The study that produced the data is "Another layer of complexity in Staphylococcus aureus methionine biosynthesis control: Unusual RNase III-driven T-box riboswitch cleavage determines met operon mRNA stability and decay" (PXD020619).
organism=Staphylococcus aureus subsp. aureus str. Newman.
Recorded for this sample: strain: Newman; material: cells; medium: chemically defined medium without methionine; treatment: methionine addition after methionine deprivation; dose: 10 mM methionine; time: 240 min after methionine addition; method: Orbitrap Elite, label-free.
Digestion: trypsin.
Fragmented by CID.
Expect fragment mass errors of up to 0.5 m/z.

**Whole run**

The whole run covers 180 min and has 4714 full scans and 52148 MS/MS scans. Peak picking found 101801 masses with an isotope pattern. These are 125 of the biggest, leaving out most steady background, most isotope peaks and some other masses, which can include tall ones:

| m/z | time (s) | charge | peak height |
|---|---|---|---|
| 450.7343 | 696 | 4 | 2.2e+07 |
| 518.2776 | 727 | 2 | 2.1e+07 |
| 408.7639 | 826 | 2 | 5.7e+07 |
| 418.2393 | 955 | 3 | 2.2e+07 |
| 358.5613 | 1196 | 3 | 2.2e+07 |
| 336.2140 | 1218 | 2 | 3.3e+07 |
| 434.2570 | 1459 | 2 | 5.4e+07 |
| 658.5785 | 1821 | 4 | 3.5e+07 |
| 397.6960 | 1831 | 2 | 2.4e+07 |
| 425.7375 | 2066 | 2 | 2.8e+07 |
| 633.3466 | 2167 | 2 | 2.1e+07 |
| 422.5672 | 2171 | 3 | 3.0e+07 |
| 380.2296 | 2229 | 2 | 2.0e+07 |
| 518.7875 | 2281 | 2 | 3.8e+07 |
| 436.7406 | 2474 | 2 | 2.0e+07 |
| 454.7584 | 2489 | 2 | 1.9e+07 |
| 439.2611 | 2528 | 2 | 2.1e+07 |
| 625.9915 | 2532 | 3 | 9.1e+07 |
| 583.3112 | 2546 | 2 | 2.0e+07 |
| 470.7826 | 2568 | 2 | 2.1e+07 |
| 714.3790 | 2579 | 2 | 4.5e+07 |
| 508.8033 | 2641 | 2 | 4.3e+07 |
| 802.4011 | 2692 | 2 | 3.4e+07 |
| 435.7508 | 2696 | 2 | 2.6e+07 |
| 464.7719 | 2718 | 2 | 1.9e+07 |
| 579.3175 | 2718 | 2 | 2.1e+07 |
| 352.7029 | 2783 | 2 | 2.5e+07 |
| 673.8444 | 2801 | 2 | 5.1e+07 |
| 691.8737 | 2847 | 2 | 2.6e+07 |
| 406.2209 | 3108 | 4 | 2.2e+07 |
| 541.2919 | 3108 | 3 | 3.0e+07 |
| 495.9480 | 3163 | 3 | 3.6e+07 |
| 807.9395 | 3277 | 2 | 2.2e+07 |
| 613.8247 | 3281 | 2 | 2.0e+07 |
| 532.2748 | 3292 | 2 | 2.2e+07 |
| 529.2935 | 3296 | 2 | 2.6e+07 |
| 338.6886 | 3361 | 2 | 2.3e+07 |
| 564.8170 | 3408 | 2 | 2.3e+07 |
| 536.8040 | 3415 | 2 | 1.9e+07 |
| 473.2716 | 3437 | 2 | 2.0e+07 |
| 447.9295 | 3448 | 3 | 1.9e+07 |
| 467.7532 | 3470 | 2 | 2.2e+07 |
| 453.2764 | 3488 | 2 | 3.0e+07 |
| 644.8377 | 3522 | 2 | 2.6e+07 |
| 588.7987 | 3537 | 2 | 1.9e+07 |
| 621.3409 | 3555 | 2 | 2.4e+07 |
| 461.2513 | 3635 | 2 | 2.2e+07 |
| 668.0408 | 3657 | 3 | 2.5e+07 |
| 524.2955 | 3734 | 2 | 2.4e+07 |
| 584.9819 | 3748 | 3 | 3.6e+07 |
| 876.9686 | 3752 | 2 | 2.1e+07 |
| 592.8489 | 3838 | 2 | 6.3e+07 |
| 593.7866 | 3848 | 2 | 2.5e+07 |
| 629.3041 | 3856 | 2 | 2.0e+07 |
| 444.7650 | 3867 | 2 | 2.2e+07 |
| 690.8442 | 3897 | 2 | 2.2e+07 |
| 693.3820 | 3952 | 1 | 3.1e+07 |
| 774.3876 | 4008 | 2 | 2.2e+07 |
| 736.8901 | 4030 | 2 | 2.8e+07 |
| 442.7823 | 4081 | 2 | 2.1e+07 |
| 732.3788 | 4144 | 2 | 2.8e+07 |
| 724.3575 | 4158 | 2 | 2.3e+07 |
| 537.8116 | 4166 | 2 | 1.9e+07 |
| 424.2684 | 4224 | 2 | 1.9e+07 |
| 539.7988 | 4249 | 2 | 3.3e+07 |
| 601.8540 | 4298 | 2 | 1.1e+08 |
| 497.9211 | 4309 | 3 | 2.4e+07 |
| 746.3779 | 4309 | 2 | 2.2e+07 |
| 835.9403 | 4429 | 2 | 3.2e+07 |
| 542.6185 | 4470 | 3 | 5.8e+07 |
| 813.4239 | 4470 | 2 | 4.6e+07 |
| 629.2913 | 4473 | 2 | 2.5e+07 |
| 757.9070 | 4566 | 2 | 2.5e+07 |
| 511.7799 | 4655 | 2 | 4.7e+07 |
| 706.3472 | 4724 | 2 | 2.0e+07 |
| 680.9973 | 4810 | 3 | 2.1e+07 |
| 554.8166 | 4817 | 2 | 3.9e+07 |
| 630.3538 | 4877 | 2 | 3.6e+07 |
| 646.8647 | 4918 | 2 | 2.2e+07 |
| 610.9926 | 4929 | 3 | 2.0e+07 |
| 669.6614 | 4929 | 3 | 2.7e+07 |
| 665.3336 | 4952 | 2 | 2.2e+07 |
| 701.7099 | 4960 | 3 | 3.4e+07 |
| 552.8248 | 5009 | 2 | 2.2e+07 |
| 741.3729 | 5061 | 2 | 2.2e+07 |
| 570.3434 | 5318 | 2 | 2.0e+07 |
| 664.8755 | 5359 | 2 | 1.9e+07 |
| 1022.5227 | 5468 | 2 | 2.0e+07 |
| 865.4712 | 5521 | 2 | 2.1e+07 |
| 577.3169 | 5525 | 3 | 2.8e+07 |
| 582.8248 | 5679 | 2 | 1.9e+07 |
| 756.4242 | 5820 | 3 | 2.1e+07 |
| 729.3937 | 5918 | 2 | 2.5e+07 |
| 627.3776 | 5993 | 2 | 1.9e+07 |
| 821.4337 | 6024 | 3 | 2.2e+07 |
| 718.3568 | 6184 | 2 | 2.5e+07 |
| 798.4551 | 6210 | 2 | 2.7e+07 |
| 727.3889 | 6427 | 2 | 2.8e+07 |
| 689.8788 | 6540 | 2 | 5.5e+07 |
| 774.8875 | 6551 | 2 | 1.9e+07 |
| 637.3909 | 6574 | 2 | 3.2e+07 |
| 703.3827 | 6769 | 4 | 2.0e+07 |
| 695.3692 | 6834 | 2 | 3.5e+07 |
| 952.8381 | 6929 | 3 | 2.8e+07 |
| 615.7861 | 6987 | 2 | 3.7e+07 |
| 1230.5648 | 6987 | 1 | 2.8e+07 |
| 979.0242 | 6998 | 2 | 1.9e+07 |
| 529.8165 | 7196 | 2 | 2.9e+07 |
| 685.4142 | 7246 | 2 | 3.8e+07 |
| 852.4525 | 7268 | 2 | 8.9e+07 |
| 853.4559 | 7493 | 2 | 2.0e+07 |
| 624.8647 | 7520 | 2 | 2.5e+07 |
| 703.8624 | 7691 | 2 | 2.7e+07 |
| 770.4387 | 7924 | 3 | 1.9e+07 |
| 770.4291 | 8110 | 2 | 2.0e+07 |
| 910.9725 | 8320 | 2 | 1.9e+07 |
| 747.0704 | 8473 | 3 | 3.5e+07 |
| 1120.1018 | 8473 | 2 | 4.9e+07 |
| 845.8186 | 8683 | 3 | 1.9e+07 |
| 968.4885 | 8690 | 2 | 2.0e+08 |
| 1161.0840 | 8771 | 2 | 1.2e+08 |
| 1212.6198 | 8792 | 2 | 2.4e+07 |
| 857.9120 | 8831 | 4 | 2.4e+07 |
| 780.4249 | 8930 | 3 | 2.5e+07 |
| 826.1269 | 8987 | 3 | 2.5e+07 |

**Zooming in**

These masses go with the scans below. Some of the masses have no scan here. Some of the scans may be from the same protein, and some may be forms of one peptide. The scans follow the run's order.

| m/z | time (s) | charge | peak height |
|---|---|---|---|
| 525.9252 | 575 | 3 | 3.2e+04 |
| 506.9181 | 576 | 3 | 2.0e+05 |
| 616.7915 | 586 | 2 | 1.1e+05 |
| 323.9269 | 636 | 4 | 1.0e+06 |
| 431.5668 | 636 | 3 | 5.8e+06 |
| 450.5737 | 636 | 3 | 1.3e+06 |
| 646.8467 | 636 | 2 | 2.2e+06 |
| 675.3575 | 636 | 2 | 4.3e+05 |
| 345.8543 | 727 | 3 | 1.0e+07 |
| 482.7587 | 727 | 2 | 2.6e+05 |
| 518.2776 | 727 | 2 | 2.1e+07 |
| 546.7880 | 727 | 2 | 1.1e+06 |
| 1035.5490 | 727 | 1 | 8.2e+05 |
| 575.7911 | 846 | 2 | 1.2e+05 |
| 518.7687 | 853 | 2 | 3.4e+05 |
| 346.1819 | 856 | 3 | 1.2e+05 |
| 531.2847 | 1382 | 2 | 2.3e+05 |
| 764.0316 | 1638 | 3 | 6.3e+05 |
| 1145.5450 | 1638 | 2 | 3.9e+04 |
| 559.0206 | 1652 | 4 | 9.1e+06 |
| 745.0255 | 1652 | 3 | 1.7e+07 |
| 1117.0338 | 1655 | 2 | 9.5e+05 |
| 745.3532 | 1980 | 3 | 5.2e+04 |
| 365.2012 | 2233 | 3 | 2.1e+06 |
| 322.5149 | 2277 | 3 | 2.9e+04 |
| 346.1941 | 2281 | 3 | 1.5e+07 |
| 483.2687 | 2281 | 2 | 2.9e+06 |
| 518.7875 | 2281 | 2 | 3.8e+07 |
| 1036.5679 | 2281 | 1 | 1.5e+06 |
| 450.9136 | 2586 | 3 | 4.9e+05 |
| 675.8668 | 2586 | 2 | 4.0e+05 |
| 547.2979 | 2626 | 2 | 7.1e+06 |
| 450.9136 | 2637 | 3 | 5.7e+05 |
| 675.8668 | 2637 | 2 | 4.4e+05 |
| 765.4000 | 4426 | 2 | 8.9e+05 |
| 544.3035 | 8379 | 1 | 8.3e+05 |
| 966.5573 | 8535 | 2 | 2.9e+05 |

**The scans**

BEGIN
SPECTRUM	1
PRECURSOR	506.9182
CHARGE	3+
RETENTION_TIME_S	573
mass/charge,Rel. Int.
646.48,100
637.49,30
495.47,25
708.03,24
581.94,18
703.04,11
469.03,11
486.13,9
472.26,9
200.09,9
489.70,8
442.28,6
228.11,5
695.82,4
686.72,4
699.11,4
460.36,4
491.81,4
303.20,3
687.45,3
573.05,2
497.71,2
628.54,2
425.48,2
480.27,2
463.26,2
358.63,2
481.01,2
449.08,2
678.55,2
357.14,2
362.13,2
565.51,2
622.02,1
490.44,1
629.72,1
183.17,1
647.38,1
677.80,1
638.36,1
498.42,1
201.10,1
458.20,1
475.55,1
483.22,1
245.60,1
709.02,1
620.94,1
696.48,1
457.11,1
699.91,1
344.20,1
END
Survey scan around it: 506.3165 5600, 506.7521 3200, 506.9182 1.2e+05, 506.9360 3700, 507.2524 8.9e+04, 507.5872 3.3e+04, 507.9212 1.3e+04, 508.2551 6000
Proposed peptides:
- NLENEGKEDKASGK: 0.99
From: UPF0337 protein SAV0840 (SAV0840, Q99VG5)
Peak assignments: 200.09 = a2, 228.11 = b2, 303.20 = y6++, 460.36 = y9++, 469.03 = y13+++, 472.26 = y5-H2O, 581.94 = y11++, 637.49 = y12-H2O++, 646.48 = y12++, 686.72 = b13++, 703.04 = y13++

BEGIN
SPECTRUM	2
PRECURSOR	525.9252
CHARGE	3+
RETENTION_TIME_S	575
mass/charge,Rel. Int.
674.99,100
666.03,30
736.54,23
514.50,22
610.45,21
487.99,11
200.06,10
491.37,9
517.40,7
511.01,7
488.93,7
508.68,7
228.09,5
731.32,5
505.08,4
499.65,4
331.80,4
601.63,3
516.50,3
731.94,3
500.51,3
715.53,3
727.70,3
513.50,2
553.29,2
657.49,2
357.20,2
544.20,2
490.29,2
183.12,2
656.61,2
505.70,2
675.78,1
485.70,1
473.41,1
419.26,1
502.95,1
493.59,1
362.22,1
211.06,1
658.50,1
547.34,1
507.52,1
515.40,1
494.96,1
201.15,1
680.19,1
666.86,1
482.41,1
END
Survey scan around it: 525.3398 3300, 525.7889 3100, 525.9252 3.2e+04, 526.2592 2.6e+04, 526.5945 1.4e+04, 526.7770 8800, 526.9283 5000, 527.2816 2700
Proposed peptides: no reliable match

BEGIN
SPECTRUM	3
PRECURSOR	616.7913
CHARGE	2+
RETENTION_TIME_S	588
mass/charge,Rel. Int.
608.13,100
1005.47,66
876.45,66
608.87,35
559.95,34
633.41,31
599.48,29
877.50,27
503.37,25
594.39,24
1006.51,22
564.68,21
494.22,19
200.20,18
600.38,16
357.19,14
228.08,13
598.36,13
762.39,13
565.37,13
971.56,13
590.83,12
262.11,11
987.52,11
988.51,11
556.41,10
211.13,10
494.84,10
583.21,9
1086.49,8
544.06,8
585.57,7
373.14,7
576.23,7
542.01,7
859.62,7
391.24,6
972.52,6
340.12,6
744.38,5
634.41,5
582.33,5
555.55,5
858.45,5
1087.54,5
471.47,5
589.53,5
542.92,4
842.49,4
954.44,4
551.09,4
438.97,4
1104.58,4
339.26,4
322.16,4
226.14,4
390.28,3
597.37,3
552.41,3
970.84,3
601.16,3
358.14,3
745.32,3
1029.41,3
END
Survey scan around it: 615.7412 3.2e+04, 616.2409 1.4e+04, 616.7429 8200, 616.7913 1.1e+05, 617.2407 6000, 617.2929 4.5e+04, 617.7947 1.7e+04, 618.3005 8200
Against scan 1, the neutral mass is about 286.16 Da lighter. Shared peaks include that scan's b2. Shifted by that mass, divided by the ion's charge: that scan's b13++ to 544.06 (b9++ here), y11++ to 438.97 (y7++ here), y12++ to 503.37 (y8++ here), y13++ to 559.95 (y9++ here).
Proposed peptides:
- NLENEGK(cam)EDK: 0.90
From: UPF0337 protein SAV0840 (SAV0840, Q99VG5)
Peak assignments: 200.20 = a2, 211.13 = b2-NH3, 228.08 = b2, 262.11 = y2, 339.26 = b3-H2O, 340.12 = b3-NH3, 357.19 = b3, 358.14 = b3 isotope, 391.24 = y3, 438.97 = y7++, 503.37 = y8++, 544.06 = b9++, 559.95 = y9++, 576.23 = y4, 582.33 = b5-H2O, 583.21 = b5-NH3, 608.13 = p-H2O++, 633.41 = y5, 634.41 = y5 isotope, 744.38 = y6-H2O, 762.39 = y6, 842.49 = b7, 858.45 = y7-H2O, 876.45 = y7, 877.50 = y7 isotope, 954.44 = b8-NH3, 971.56 = b8, 972.52 = b8 isotope, 987.52 = y8-H2O, 1005.47 = y8, 1006.51 = y8 isotope, 1086.49 = b9, 1087.54 = b9 isotope

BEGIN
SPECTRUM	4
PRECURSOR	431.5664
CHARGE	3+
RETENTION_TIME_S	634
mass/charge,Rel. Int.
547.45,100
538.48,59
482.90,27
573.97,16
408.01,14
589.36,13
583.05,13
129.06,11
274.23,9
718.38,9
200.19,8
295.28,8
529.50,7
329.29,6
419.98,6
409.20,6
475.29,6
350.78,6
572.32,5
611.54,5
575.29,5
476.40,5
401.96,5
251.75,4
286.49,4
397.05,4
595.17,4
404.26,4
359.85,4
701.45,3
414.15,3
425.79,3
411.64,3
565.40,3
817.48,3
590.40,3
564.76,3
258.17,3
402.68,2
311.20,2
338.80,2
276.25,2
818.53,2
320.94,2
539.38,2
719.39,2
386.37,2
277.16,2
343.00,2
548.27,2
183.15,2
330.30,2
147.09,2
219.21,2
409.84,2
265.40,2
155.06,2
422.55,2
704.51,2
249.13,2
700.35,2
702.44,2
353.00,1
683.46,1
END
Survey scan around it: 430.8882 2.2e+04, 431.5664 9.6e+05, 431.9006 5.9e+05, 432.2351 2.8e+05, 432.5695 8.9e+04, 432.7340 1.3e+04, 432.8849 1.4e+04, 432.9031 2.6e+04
Proposed peptides:
- AKEFVENAKEK: 0.99
From: UPF0337 protein SAV0840 (SAV0840, Q99VG5)
Peak assignments: 129.06 = y1-H2O, 200.19 = b2, 258.17 = y2-H2O, 276.25 = y2, 295.28 = y5++, 311.20 = b3-H2O, 329.29 = b3, 404.26 = y3, 408.01 = y10+++, 475.29 = y4, 482.90 = y8++, 538.48 = y9-H2O++, 547.45 = y9++, 573.97 = b10++, 575.29 = b5, 589.36 = y5, 590.40 = y5 isotope, 611.54 = y10++, 718.38 = y6, 719.39 = y6 isotope, 817.48 = y7

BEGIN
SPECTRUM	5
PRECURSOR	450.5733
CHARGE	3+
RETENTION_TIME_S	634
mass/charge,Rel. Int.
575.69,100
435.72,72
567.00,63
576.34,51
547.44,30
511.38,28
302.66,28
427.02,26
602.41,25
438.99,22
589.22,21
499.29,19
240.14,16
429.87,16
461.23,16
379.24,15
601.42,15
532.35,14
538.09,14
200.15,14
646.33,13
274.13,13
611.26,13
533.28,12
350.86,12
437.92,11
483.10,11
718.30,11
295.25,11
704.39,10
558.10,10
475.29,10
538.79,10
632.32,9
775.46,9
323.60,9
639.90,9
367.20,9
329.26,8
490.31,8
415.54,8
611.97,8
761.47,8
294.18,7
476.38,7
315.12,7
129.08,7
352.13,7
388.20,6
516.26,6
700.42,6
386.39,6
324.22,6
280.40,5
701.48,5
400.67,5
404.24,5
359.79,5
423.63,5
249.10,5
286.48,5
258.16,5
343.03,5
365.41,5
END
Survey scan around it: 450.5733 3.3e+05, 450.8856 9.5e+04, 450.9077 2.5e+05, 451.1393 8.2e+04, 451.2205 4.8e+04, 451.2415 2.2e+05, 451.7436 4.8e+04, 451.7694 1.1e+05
Proposed peptides:
- (cam)-AKEFVENAKEK: 0.30
- AKE(cam)FVENAKEK: 0.10
- AK(cam)EFVENAKEK: 0.05
From: UPF0337 protein SAV0840 (SAV0840, Q99VG5), if the peptide is right
Peak assignments (best match): 240.14 = b2-NH3 or y6+++, 258.16 = y2-H2O, 295.25 = y5++, 359.79 = y6++, 404.24 = y3, 475.29 = y4, 483.10 = y8++, 516.26 = b4-NH3, 538.09 = b9++, 547.44 = y9++, 589.22 = y5, 602.41 = b10++ or y10-H2O++, 611.26 = y10++, 632.32 = b5, 718.30 = y6, 761.47 = b6

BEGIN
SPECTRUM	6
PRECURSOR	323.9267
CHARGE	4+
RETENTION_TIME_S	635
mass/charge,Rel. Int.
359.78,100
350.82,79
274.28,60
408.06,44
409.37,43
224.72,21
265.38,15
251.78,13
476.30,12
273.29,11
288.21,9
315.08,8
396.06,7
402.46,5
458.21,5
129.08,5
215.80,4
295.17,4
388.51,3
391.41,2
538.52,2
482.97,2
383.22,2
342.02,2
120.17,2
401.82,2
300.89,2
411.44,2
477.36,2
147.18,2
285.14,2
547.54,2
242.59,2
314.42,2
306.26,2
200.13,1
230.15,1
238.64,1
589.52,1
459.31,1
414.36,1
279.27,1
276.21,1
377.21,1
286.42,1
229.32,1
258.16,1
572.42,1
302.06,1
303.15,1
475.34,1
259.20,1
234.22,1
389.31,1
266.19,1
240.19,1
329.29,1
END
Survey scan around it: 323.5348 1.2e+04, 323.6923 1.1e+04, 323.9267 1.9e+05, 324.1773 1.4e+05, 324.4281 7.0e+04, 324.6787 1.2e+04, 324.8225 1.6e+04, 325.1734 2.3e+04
The same neutral mass as scan 4, in a different charge state and at about the same time. Shared peaks include scan 4's y5++, y8++ and y10+++.
Proposed peptides:
- AKEFVENAKEK: 0.99
From: UPF0337 protein SAV0840 (SAV0840, Q99VG5)
Peak assignments: 120.17 = Imm-F, 129.08 = y1-H2O, 273.29 = y7+++, 288.21 = b5++, 295.17 = y5++, 350.82 = y6-H2O++, 359.78 = y6++, 408.06 = y10+++, 409.37 = y7++, 476.30 = b4, 477.36 = b4 isotope, 482.97 = y8++

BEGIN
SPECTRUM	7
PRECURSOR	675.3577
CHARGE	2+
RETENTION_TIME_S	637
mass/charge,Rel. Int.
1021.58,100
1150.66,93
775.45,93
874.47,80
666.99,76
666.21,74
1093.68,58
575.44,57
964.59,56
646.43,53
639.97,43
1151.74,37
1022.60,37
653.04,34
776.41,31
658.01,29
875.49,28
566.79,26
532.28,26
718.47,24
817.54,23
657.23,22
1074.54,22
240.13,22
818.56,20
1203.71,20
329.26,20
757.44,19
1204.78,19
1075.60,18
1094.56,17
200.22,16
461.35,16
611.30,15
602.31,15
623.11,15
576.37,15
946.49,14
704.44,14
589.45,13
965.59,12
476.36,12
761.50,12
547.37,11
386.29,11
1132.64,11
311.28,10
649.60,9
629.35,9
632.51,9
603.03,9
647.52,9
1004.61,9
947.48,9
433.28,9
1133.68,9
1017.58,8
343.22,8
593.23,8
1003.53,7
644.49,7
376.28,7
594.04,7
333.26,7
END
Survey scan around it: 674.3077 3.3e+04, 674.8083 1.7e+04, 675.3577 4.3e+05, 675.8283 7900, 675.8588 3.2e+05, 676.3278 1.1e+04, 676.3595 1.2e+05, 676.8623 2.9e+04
Proposed peptides:
- AKEFVENAK(cam)EK: 0.40
- AKEFVENAKE(cam)K: 0.30
From: UPF0337 protein SAV0840 (SAV0840, Q99VG5), if the peptide is right
Peak assignments (best match): 200.22 = b2, 311.28 = b3-H2O, 329.26 = b3, 461.35 = y3, 476.36 = b4, 532.28 = y4, 547.37 = a5, 575.44 = b5, 576.37 = b5 isotope, 602.31 = b10++, 629.35 = y5-NH3, 639.97 = y10++, 646.43 = y5, 647.52 = y5 isotope, 666.21 = p-H2O++, 704.44 = b6, 757.44 = y6-H2O, 775.45 = y6, 776.41 = y6 isotope, 874.47 = y7, 875.49 = y7 isotope, 1003.53 = y8-H2O, 1021.58 = y8, 1022.60 = y8 isotope, 1074.54 = b9, 1075.60 = b9 isotope, 1132.64 = y9-H2O, 1133.68 = y9-H2O isotope, 1150.66 = y9, 1151.74 = y9 isotope, 1203.71 = b10, 1204.78 = b10 isotope

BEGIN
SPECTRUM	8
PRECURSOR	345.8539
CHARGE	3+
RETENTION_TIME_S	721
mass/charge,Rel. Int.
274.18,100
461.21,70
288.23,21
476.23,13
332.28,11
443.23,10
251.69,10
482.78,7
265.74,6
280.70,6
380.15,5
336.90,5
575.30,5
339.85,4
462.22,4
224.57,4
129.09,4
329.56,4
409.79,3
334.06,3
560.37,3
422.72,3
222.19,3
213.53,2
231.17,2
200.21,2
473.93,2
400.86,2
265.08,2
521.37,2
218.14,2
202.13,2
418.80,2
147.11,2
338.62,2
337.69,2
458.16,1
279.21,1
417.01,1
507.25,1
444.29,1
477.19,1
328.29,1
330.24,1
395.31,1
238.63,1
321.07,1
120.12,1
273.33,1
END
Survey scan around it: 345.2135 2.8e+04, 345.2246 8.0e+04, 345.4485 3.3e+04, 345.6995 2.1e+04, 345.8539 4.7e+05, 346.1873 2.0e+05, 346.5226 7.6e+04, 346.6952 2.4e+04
Against scan 4, the neutral mass is about 257.14 Da lighter. Recurring here: scan 4's b5. Shifted by that mass, divided by the ion's charge: scan 4's y5 to 332.28 (y3 here), y6 to 461.21 (y4 here), y7 to 560.37 (y5 here), y10++ to 482.78 (y8++ here).
Proposed peptides:
- AKEFVENAK: 0.99
From: UPF0337 protein SAV0840 (SAV0840, Q99VG5)
Peak assignments: 129.09 = y1-H2O, 222.19 = y4-H2O++, 231.17 = y4++, 280.70 = y5++, 288.23 = b5++, 332.28 = y3, 443.23 = y4-H2O, 444.29 = y4-H2O isotope, 461.21 = y4, 462.22 = y4 isotope, 476.23 = b4, 477.19 = b4 isotope, 482.78 = y8++, 560.37 = y5, 575.30 = b5

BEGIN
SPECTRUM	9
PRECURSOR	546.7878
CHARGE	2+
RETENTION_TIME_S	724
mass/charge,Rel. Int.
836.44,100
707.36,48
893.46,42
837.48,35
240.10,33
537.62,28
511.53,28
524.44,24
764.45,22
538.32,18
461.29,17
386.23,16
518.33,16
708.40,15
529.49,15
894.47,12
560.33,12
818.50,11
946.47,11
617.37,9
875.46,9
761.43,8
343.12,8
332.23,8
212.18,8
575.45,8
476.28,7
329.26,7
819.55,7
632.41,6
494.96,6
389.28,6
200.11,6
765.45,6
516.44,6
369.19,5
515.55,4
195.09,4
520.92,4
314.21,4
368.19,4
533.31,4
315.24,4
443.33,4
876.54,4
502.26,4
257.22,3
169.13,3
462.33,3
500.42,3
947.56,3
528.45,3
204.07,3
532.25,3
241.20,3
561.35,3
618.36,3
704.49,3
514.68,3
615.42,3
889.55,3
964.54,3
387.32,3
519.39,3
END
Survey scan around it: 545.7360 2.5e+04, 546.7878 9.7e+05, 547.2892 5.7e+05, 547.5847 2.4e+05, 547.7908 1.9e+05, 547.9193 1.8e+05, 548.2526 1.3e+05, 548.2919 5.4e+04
Proposed peptides: not identified

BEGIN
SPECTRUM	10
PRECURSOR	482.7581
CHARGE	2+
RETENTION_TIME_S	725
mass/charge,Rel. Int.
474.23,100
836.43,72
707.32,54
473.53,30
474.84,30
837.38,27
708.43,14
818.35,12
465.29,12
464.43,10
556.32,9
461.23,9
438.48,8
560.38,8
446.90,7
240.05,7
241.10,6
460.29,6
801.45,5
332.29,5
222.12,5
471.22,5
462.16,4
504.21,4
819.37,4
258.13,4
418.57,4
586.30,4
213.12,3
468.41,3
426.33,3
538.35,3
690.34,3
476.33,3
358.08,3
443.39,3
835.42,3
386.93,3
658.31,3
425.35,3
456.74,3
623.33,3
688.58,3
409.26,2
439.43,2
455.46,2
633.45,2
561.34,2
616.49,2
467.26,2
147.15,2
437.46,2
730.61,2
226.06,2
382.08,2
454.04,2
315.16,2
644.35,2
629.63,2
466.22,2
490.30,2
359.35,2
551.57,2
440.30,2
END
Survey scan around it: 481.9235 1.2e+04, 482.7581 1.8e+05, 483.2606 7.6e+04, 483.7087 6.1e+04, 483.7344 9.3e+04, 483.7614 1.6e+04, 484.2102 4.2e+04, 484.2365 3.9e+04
Against scan 8, the neutral mass is about 71.04 Da lighter. The two peak together, so the shorter may have broken off the longer in the ion source. Recurring here: that scan's y3, y4 and y5. Moved by the same mass: scan 8's b5 to 504.21 (b4 here).
Proposed peptides:
- KEFVENAK: 0.99
From: UPF0337 protein SAV0840 (SAV0840, Q99VG5)
Peak assignments: 147.15 = y1, 240.05 = b2-H2O, 258.13 = b2, 332.29 = y3, 461.23 = y4, 474.23 = p-H2O++, 476.33 = a4, 504.21 = b4, 560.38 = y5, 561.34 = y5 isotope, 633.45 = b5, 690.34 = y6-NH3, 707.32 = y6, 708.43 = y6 isotope, 801.45 = b7-NH3, 818.35 = b7, 836.43 = y7, 837.38 = y7 isotope

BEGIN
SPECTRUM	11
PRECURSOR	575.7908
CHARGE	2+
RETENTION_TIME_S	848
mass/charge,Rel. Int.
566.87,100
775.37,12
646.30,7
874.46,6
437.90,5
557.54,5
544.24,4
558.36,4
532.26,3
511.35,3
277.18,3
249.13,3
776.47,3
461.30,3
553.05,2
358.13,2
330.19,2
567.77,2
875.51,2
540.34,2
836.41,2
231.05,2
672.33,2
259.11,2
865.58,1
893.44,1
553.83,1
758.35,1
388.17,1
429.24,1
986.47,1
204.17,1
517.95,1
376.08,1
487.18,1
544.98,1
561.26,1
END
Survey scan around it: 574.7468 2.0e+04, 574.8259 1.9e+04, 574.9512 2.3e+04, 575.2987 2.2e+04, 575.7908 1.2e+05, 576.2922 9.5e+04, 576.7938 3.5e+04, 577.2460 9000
Proposed peptides:
- EFVENAK(cam)EK: 0.70
From: UPF0337 protein SAV0840 (SAV0840, Q99VG5), if the peptide is right
Peak assignments: 249.13 = a2, 277.18 = b2, 358.13 = b3-H2O, 437.90 = y7++, 461.30 = y3, 511.35 = y8++, 532.26 = y4, 566.87 = p-H2O++, 646.30 = y5, 775.37 = y6, 776.47 = y6 isotope, 874.46 = y7

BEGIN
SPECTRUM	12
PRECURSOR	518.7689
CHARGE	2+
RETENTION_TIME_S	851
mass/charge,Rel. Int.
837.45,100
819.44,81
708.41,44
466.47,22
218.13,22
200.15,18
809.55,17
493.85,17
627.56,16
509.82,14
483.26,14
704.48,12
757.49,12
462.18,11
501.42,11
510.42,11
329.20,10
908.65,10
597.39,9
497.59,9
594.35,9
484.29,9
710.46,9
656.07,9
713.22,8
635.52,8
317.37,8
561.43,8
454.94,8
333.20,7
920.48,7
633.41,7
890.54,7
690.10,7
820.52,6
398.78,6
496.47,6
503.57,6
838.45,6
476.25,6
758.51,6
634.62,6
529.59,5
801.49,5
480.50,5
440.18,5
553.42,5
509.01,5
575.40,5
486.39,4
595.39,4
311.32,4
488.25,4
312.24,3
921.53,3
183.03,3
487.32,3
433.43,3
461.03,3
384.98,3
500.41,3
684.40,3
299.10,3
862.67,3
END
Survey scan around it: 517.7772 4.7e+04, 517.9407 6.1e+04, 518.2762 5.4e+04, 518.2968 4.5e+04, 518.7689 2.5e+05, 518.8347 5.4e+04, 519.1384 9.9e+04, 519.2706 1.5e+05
Against scan 8, the neutral mass is about 0.98 Da heavier. The peaks in common include scan 8's b4, b5 and y8++.
Proposed peptides:
- AKEFVEN(deam)AK: 0.99
From: UPF0337 protein SAV0840 (SAV0840, Q99VG5)
Peak assignments: 200.15 = b2, 218.13 = y2, 311.32 = b3-H2O, 329.20 = b3, 333.20 = y3, 462.18 = y4, 476.25 = b4, 483.26 = y8++, 509.82 = p-H2O++, 561.43 = y5, 575.40 = b5, 704.48 = b6, 708.41 = y6, 801.49 = b7-H2O, 819.44 = b7, 820.52 = b7 isotope, 837.45 = y7, 838.45 = y7 isotope, 890.54 = b8

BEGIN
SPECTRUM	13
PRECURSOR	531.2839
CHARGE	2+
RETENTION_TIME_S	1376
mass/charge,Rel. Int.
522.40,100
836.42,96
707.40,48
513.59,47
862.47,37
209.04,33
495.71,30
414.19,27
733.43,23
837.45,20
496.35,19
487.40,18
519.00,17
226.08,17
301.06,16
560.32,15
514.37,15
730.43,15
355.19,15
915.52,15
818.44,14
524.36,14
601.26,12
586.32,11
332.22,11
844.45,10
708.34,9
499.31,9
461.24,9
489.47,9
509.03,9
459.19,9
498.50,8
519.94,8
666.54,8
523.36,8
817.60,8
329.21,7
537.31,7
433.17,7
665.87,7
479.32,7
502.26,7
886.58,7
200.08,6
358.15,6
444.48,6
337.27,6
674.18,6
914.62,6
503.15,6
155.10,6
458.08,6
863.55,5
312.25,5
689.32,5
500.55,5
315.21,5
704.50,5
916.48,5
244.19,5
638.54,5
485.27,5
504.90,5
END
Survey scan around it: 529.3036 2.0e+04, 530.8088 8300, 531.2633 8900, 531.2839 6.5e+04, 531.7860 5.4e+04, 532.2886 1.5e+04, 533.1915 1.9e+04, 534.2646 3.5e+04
Proposed peptides:
- (+26)-AKEFVENAK: 0.35
From: UPF0337 protein SAV0840 (SAV0840, Q99VG5), if the peptide is right
Peak assignments: 200.08 = y2-H2O, 226.08 = b2, 315.21 = y3-NH3, 332.22 = y3, 337.27 = b3-H2O, 355.19 = b3, 461.24 = y4, 485.27 = b4-NH3, 502.26 = b4, 522.40 = p-H2O++, 560.32 = y5, 601.26 = b5, 689.32 = y6-H2O, 707.40 = y6, 708.34 = y6 isotope, 730.43 = b6, 818.44 = y7-H2O, 836.42 = y7, 837.45 = y7 isotope, 844.45 = b7, 915.52 = b8, 916.48 = b8 isotope

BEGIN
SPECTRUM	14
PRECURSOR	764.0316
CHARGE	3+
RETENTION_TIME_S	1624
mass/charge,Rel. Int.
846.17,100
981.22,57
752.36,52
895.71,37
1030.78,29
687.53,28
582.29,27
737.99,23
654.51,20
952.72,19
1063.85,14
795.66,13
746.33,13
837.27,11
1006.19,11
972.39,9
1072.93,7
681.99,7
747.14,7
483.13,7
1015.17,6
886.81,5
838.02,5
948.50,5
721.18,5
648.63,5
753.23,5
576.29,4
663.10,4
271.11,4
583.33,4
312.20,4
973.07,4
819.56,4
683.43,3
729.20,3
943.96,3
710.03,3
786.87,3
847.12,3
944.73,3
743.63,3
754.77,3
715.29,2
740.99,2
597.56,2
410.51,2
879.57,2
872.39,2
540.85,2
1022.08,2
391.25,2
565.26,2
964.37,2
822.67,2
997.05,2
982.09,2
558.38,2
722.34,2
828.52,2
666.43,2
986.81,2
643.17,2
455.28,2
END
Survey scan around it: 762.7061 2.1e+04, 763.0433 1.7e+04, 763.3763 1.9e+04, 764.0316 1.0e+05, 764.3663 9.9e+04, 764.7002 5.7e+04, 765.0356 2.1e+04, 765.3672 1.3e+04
Proposed peptides:
- ETVGNVTDNK(cam)NLENEGKEDK: 0.55
- ETVGNVTDNKNLE(cam)NEGKEDK: 0.05
- ETVGNVTD(cam)NKNLENEGKEDK: 0.05
From: UPF0337 protein SAV0840 (SAV0840, Q99VG5), if the peptide is right
Peak assignments (best match): 312.20 = b3-H2O, 483.13 = b5-H2O, 576.29 = y5, 582.29 = b6-H2O, 654.51 = y17+++, 683.43 = b7-H2O, 687.53 = y18+++ or y6-H2O, 737.99 = y12++, 795.66 = y13++, 819.56 = y7, 837.27 = y14-H2O++ or y14-NH3++, 846.17 = y14++, 895.71 = y15++, 948.50 = y8, 952.72 = y16++, 972.39 = y17-H2O++ or y17-NH3++, 981.22 = y17++, 1006.19 = b18-H2O++, 1015.17 = b18++, 1030.78 = y18++, 1063.85 = b19-H2O++ or b19-NH3++

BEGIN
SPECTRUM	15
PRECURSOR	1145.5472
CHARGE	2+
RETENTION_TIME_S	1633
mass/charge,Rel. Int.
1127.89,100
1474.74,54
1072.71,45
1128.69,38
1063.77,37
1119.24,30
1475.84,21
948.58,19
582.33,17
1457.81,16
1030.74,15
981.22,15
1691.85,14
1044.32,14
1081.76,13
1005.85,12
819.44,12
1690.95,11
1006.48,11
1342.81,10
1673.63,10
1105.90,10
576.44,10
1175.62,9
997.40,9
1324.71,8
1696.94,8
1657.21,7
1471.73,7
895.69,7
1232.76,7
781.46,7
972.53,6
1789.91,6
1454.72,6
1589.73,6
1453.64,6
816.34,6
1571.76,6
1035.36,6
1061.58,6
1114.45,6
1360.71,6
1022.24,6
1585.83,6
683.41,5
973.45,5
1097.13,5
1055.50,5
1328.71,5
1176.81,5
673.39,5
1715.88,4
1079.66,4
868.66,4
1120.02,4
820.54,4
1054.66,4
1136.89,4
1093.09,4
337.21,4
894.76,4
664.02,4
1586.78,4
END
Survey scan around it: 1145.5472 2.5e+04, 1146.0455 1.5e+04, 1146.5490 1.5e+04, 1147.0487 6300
Proposed peptides:
- ETVGNVTDNK(cam)NLENEGKEDK: 0.75
From: UPF0337 protein SAV0840 (SAV0840, Q99VG5), if the peptide is right
Peak assignments: 576.44 = y5, 582.33 = b6-H2O, 673.39 = a7, 683.41 = b7-H2O, 819.44 = y7, 820.54 = y7 isotope, 895.69 = y15++, 948.58 = y8, 981.22 = y17++, 1030.74 = y18++, 1061.58 = y9, 1063.77 = b19-H2O++, 1072.71 = b19++, 1136.89 = p-H2O++, 1175.62 = y10, 1176.81 = y10 isotope, 1324.71 = b12-H2O, 1342.81 = b12, 1360.71 = y11, 1454.72 = b13-NH3, 1457.81 = y12-NH3, 1471.73 = b13, 1474.74 = y12, 1475.84 = y12 isotope, 1571.76 = y13-H2O, 1585.83 = b14, 1586.78 = b14 isotope, 1589.73 = y13, 1690.95 = y14, 1691.85 = y14 isotope, 1696.94 = b15-H2O, 1789.91 = y15

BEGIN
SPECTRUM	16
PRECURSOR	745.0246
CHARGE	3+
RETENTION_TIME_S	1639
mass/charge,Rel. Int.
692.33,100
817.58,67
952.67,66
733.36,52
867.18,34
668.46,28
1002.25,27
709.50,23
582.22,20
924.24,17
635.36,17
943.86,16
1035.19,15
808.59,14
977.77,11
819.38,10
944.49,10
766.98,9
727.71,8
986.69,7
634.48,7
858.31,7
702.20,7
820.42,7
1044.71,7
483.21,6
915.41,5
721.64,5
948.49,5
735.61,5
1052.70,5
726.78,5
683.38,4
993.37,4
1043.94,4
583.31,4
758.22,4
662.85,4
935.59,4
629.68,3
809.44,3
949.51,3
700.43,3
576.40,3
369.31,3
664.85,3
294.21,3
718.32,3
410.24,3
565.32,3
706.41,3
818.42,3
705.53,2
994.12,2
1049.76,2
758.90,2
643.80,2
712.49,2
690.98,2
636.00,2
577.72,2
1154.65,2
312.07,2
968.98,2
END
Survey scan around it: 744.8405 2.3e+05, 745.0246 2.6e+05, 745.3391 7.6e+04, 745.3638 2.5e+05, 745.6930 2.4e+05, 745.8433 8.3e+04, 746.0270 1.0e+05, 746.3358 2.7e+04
Proposed peptides:
- ETVGNVTDNKNLENEGKEDK: 0.99
From: UPF0337 protein SAV0840 (SAV0840, Q99VG5)
Peak assignments: 483.21 = b5-H2O, 576.40 = y5, 582.22 = b6-H2O, 668.46 = y18+++, 683.38 = b7-H2O, 709.50 = y12++, 766.98 = y13++, 808.59 = y14-H2O++, 817.58 = y14++, 819.38 = y7, 820.42 = y7 isotope, 867.18 = y15++, 924.24 = y16++, 943.86 = y17-H2O++ or y17-NH3++, 948.49 = y8, 949.51 = y8 isotope, 952.67 = y17++, 986.69 = b18++, 1002.25 = y18++, 1035.19 = b19-H2O++, 1052.70 = y19++

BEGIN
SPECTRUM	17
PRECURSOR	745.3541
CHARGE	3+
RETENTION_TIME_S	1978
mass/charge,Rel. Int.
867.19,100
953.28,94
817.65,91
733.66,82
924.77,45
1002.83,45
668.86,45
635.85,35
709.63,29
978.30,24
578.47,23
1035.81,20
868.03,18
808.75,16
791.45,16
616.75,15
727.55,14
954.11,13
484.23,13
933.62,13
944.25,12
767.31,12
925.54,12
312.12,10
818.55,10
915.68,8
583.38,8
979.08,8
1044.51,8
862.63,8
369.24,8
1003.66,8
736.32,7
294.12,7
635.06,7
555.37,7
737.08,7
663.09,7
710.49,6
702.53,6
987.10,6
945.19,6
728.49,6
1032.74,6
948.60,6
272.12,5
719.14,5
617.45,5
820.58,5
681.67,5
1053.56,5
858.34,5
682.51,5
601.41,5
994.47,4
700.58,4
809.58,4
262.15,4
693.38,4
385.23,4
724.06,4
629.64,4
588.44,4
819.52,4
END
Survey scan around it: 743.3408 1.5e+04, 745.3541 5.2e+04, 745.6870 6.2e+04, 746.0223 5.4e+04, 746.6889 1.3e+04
Proposed peptides:
- ETVGNVTDN(deam)KNLENEGKEDK: 0.45
- ETVGNVTDNKN(deam)LENEGKEDK: 0.30
- ETVGN(deam)VTDNKNLENEGKEDK: 0.15
- ETVGNVTDNKNLEN(deam)EGKEDK: 0.05
From: UPF0337 protein SAV0840 (SAV0840, Q99VG5)
Peak assignments (best match): 262.15 = y2, 312.12 = b3-H2O, 369.24 = b4-H2O, 484.23 = b5-NH3, 578.47 = b11-H2O++, 583.38 = b6-NH3, 588.44 = y10++, 616.75 = y16+++, 635.85 = y17+++, 668.86 = y18+++, 709.63 = y12++, 767.31 = y13++, 817.65 = y14++, 867.19 = y15++, 924.77 = y16++, 948.60 = y8, 953.28 = y17++, 978.30 = b18-H2O++ or b18-NH3++, 987.10 = b18++, 1002.83 = y18++, 1035.81 = b19-H2O++ or b19-NH3++

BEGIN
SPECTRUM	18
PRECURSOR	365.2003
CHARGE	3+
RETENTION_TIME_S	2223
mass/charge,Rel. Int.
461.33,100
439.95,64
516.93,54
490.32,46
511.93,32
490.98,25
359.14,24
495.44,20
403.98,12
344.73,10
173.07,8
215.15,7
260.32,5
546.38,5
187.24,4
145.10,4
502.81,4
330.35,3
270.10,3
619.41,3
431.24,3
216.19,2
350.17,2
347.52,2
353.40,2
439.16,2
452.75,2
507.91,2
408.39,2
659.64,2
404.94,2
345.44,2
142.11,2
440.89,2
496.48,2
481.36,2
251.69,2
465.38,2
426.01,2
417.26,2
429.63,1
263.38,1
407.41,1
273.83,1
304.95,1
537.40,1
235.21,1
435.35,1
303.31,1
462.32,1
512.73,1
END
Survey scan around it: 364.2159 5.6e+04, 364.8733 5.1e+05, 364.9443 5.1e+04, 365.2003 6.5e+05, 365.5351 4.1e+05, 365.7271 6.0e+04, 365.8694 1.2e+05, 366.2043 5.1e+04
Proposed peptides:
- ATDFIDK(cam)VK: 0.35
- ATDFIDKVK(cam): 0.35
From: UPF0337 protein SAV0840 (SAV0840, Q99VG5), if the peptide is right
Peak assignments (best match): 145.10 = a2, 173.07 = b2, 270.10 = b3-H2O, 330.35 = y5++, 359.14 = p-H2O+++, 403.98 = y6++, 431.24 = y3, 461.33 = y7++, 511.93 = y8++, 546.38 = y4

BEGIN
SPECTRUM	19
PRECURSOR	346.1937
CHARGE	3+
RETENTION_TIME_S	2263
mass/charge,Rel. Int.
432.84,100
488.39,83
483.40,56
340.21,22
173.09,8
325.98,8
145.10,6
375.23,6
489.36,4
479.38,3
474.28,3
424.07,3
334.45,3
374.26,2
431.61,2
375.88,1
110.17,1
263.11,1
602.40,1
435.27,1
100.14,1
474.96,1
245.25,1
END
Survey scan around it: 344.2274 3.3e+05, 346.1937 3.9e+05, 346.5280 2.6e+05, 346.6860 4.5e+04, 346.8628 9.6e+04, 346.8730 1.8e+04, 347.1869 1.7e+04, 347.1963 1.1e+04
Proposed peptides:
- ATDFIDKVK: 0.99
From: UPF0337 protein SAV0840 (SAV0840, Q99VG5)
Peak assignments: 145.10 = a2, 173.09 = b2, 340.21 = p-H2O+++, 375.23 = y6++, 432.84 = y7++, 474.28 = y8-H2O++, 483.40 = y8++, 602.40 = y5

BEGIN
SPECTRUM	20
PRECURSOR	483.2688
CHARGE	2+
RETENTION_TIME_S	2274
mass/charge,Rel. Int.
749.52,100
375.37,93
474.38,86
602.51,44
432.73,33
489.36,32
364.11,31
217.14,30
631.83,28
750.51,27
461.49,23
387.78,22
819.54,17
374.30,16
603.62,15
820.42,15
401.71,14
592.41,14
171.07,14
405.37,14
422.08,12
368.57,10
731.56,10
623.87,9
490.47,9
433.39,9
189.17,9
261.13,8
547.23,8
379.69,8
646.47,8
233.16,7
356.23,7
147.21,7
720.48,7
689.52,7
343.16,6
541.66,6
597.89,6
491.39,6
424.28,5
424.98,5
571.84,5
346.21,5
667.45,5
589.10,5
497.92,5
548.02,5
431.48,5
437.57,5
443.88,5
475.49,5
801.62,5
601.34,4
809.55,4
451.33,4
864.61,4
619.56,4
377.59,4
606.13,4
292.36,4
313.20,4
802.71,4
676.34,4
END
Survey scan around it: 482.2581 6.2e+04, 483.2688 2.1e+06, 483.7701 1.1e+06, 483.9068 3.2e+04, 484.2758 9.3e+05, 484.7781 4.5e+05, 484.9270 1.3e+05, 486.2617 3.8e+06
Relative to scan 19, the neutral mass is about 71.04 Da lighter. The two peak together, so the shorter may have broken off the longer in the ion source. The peaks in common include scan 19's y5, y6++ and y7++.
Proposed peptides:
- TDFIDKVK: 0.99
From: UPF0337 protein SAV0840 (SAV0840, Q99VG5)
Peak assignments: 147.21 = y1, 189.17 = a2, 217.14 = b2, 346.21 = b3-H2O, 356.23 = y3-H2O, 364.11 = b3, 374.30 = y3, 375.37 = y6++, 432.73 = y7++, 474.38 = p-H2O++, 489.36 = y4, 490.47 = y4 isotope, 592.41 = b5, 602.51 = y5, 603.62 = y5 isotope, 720.48 = b6, 731.56 = y6-H2O, 749.52 = y6, 750.51 = y6 isotope, 819.54 = b7, 864.61 = y7

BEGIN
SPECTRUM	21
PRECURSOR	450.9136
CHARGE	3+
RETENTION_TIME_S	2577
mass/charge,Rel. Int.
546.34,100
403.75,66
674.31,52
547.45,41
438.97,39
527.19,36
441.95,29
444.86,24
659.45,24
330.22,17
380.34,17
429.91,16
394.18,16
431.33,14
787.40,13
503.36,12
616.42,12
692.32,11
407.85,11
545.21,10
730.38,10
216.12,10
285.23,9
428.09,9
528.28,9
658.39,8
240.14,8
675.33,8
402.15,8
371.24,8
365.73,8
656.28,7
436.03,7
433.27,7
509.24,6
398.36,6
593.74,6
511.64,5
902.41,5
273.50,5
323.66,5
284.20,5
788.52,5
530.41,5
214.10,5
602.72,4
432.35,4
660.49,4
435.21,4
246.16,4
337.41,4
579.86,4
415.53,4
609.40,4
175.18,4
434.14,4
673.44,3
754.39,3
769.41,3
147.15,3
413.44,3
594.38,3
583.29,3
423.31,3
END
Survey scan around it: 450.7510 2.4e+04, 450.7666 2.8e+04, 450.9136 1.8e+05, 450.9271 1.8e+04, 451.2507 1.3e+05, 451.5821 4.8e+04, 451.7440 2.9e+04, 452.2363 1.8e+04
Proposed peptides:
- EKATDFIDK(cam)VK: 0.90
From: UPF0337 protein SAV0840 (SAV0840, Q99VG5)
Peak assignments: 147.15 = y1, 240.14 = b2-H2O, 246.16 = y2, 330.22 = y5++, 394.18 = b7-H2O++, 407.85 = y10+++, 431.33 = y3, 432.35 = y3 isotope, 545.21 = b5, 546.34 = y4, 659.45 = y5, 660.49 = y5 isotope, 674.31 = b6-H2O, 692.32 = b6, 787.40 = b7-H2O, 902.41 = b8-H2O

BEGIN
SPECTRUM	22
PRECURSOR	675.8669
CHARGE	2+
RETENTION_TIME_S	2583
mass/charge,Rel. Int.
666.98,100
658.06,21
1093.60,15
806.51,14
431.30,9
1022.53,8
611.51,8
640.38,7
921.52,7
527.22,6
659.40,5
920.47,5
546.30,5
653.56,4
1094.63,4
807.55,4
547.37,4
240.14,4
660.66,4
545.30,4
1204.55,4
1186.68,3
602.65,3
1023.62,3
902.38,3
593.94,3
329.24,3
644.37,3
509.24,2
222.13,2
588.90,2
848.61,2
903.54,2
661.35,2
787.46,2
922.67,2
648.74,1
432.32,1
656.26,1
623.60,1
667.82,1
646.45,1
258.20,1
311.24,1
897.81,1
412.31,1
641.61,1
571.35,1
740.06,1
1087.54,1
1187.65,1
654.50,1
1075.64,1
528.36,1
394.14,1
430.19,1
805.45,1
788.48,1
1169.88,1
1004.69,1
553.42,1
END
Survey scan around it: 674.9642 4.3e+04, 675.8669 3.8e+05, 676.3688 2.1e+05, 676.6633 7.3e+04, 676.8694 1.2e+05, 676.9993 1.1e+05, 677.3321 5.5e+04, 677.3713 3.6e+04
The same neutral mass as scan 21, in a different charge state and at about the same time. Shared peaks include scan 21's b5, y3, y4 and y5.
Proposed peptides:
- EKATDFIDK(cam)VK: 0.90
From: UPF0337 protein SAV0840 (SAV0840, Q99VG5)
Peak assignments: 240.14 = b2-H2O, 329.24 = b3, 431.30 = y3, 432.32 = y3 isotope, 527.22 = b5-H2O, 545.30 = b5, 546.30 = y4, 611.51 = y10++, 659.40 = y5, 666.98 = p-H2O++, 805.45 = b7, 806.51 = y6, 807.55 = y6 isotope, 902.38 = b8-H2O, 920.47 = b8, 921.52 = y7, 922.67 = y7 isotope, 1022.53 = y8, 1023.62 = y8 isotope, 1093.60 = y9, 1094.63 = y9 isotope, 1186.68 = b10-H2O, 1204.55 = b10

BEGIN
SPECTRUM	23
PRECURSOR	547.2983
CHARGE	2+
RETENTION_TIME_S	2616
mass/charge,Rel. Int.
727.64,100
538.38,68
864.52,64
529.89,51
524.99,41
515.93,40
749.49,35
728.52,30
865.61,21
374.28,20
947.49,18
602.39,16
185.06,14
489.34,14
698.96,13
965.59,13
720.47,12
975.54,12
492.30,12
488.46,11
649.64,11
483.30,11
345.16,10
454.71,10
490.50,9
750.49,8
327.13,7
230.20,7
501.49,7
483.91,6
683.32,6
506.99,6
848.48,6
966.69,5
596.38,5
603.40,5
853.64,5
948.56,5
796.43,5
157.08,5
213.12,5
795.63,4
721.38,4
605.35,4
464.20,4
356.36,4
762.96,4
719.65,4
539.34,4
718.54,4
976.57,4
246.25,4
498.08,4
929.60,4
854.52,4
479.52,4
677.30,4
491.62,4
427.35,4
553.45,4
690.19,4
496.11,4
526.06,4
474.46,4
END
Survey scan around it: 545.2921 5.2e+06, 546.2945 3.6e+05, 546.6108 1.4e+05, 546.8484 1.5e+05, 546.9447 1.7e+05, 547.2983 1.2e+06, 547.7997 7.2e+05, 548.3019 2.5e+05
Against scan 19, the neutral mass is about 57.02 Da heavier. Shared peaks include that scan's y5 and y8++. Moved by the same mass: scan 19's b2 to 230.20.
Proposed peptides:
- (cam)-ATDFIDKVK: 0.75
From: UPF0337 protein SAV0840 (SAV0840, Q99VG5), if the peptide is right
Peak assignments: 230.20 = b2, 246.25 = y2, 327.13 = b3-H2O, 345.16 = b3, 356.36 = y3-H2O, 374.28 = y3, 464.20 = a4, 483.30 = y8++, 489.34 = y4, 492.30 = b4, 538.38 = p-H2O++, 602.39 = y5, 603.40 = y5 isotope, 605.35 = b5, 720.47 = b6, 721.38 = b6 isotope, 749.49 = y6, 750.49 = y6 isotope, 848.48 = b7, 864.52 = y7, 865.61 = y7 isotope, 929.60 = b8-H2O, 947.49 = b8, 965.59 = y8, 966.69 = y8 isotope

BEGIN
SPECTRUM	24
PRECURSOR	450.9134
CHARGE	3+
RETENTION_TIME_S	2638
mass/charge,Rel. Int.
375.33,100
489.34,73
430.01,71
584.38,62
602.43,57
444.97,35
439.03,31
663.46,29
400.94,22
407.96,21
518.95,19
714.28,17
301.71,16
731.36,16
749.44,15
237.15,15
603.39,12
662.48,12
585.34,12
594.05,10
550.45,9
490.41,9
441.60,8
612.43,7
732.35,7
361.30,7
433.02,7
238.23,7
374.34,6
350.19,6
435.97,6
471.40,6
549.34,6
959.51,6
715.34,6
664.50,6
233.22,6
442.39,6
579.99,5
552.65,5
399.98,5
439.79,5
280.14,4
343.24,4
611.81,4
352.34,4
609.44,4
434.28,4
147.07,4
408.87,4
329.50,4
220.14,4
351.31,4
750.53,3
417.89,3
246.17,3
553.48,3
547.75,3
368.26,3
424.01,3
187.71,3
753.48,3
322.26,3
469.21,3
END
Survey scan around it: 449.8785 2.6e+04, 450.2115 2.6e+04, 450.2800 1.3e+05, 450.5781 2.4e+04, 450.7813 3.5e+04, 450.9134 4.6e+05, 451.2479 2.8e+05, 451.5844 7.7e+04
Proposed peptides:
- EK(cam)ATDFIDKVK: 0.40
- (cam)-EKATDFIDKVK: 0.30
- E(cam)KATDFIDKVK: 0.05
From: UPF0337 protein SAV0840 (SAV0840, Q99VG5), if the peptide is right
Peak assignments (best match): 147.07 = y1, 246.17 = y2, 301.71 = b5++ or y5++, 368.26 = b3-H2O, 374.34 = y3, 375.33 = y6++ or b6++, 407.96 = y10+++, 433.02 = y7++, 444.97 = p-H2O+++, 471.40 = y4-H2O, 489.34 = y4, 490.41 = y4 isotope, 518.95 = y9++, 594.05 = b10-H2O++, 602.43 = y5 or b5, 731.36 = b6-H2O or y6-H2O, 749.44 = y6 or b6, 959.51 = b8-H2O

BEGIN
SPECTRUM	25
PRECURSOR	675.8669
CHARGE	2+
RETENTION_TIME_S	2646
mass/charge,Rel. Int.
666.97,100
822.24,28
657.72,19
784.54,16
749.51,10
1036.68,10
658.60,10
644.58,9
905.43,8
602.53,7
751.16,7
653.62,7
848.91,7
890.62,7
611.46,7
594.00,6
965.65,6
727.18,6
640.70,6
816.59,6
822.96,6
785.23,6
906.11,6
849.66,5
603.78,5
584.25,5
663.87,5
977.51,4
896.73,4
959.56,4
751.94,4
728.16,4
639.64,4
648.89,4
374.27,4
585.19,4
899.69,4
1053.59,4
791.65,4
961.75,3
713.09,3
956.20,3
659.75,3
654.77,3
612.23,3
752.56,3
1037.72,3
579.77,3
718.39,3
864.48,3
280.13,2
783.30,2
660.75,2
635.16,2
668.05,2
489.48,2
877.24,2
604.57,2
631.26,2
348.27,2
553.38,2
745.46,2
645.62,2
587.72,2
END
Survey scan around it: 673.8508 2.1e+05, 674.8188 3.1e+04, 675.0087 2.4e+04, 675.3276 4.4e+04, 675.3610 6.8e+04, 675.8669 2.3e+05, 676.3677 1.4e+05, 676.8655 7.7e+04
Proposed peptides:
- EK(cam)ATDFIDKVK: 0.60
- (cam)-EKATDFIDKVK: 0.10
From: UPF0337 protein SAV0840 (SAV0840, Q99VG5), if the peptide is right
Peak assignments (best match): 489.48 = y4, 666.97 = p-H2O++, 749.51 = y6 or b6, 959.56 = b8-H2O, 965.65 = y8, 977.51 = b8, 1036.68 = y9, 1037.72 = y9 isotope

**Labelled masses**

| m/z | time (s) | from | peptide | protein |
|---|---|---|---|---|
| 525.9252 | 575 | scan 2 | unknown | - |
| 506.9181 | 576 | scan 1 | NLENEGKEDKASGK | SAV0840 |
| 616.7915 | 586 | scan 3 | NLENEGK(cam)EDK | SAV0840 |
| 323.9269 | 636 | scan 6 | AKEFVENAKEK | SAV0840 |
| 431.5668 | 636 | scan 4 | AKEFVENAKEK | SAV0840 |
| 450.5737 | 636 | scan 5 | (cam)-AKEFVENAKEK (only a guess) | SAV0840, if the peptide is right |
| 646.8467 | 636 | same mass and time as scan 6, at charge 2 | AKEFVENAKEK | SAV0840 |
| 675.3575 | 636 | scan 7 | AKEFVENAK(cam)EK (only a guess) | SAV0840, if the peptide is right |
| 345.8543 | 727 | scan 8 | AKEFVENAK | SAV0840 |
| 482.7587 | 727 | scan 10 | KEFVENAK | SAV0840 |
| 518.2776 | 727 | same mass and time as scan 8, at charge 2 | AKEFVENAK | SAV0840 |
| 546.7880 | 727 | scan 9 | unknown | - |
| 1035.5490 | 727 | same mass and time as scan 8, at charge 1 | AKEFVENAK | SAV0840 |
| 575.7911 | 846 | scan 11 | EFVENAK(cam)EK (uncertain) | SAV0840, if the peptide is right |
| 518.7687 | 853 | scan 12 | AKEFVEN(deam)AK | SAV0840 |
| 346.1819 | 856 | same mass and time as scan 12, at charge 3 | AKEFVEN(deam)AK | SAV0840 |
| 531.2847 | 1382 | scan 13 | (+26)-AKEFVENAK (only a guess) | SAV0840, if the peptide is right |
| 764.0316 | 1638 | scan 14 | ETVGNVTDNK(cam)NLENEGKEDK (uncertain) | SAV0840, if the peptide is right |
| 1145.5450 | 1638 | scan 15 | ETVGNVTDNK(cam)NLENEGKEDK (uncertain) | SAV0840, if the peptide is right |
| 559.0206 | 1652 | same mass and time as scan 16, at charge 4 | ETVGNVTDNKNLENEGKEDK | SAV0840 |
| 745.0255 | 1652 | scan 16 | ETVGNVTDNKNLENEGKEDK | SAV0840 |
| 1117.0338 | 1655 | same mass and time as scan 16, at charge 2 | ETVGNVTDNKNLENEGKEDK | SAV0840 |
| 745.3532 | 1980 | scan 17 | ETVGNVTDN(deam)KNLENEGKEDK (site uncertain) | SAV0840 |
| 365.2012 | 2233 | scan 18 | ATDFIDK(cam)VK (only a guess) | SAV0840, if the peptide is right |
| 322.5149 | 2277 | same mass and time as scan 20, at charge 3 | TDFIDKVK | SAV0840 |
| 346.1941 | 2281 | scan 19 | ATDFIDKVK | SAV0840 |
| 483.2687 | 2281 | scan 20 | TDFIDKVK | SAV0840 |
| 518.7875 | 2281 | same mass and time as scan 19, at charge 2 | ATDFIDKVK | SAV0840 |
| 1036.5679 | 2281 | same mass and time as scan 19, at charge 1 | ATDFIDKVK | SAV0840 |
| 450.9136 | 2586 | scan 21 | EKATDFIDK(cam)VK | SAV0840 |
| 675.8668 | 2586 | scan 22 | EKATDFIDK(cam)VK | SAV0840 |
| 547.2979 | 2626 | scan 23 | (cam)-ATDFIDKVK (uncertain) | SAV0840, if the peptide is right |
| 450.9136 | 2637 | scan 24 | EK(cam)ATDFIDKVK (only a guess) | SAV0840, if the peptide is right |
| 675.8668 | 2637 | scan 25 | EK(cam)ATDFIDKVK (uncertain) | SAV0840, if the peptide is right |
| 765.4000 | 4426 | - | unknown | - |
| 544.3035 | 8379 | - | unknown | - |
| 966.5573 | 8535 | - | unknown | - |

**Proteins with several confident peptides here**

- Scans 1, 3, 4, 6, 8, 10, 12, 16, 17, 19, 20, 21 and 22: 9 peptides of UPF0337 protein SAV0840 (SAV0840, Q99VG5). These scans cover residues 16-59 of its 64 residues. Scans 5, 7, 11, 13, 14, 15, 18, 23, 24 and 25 may belong here too.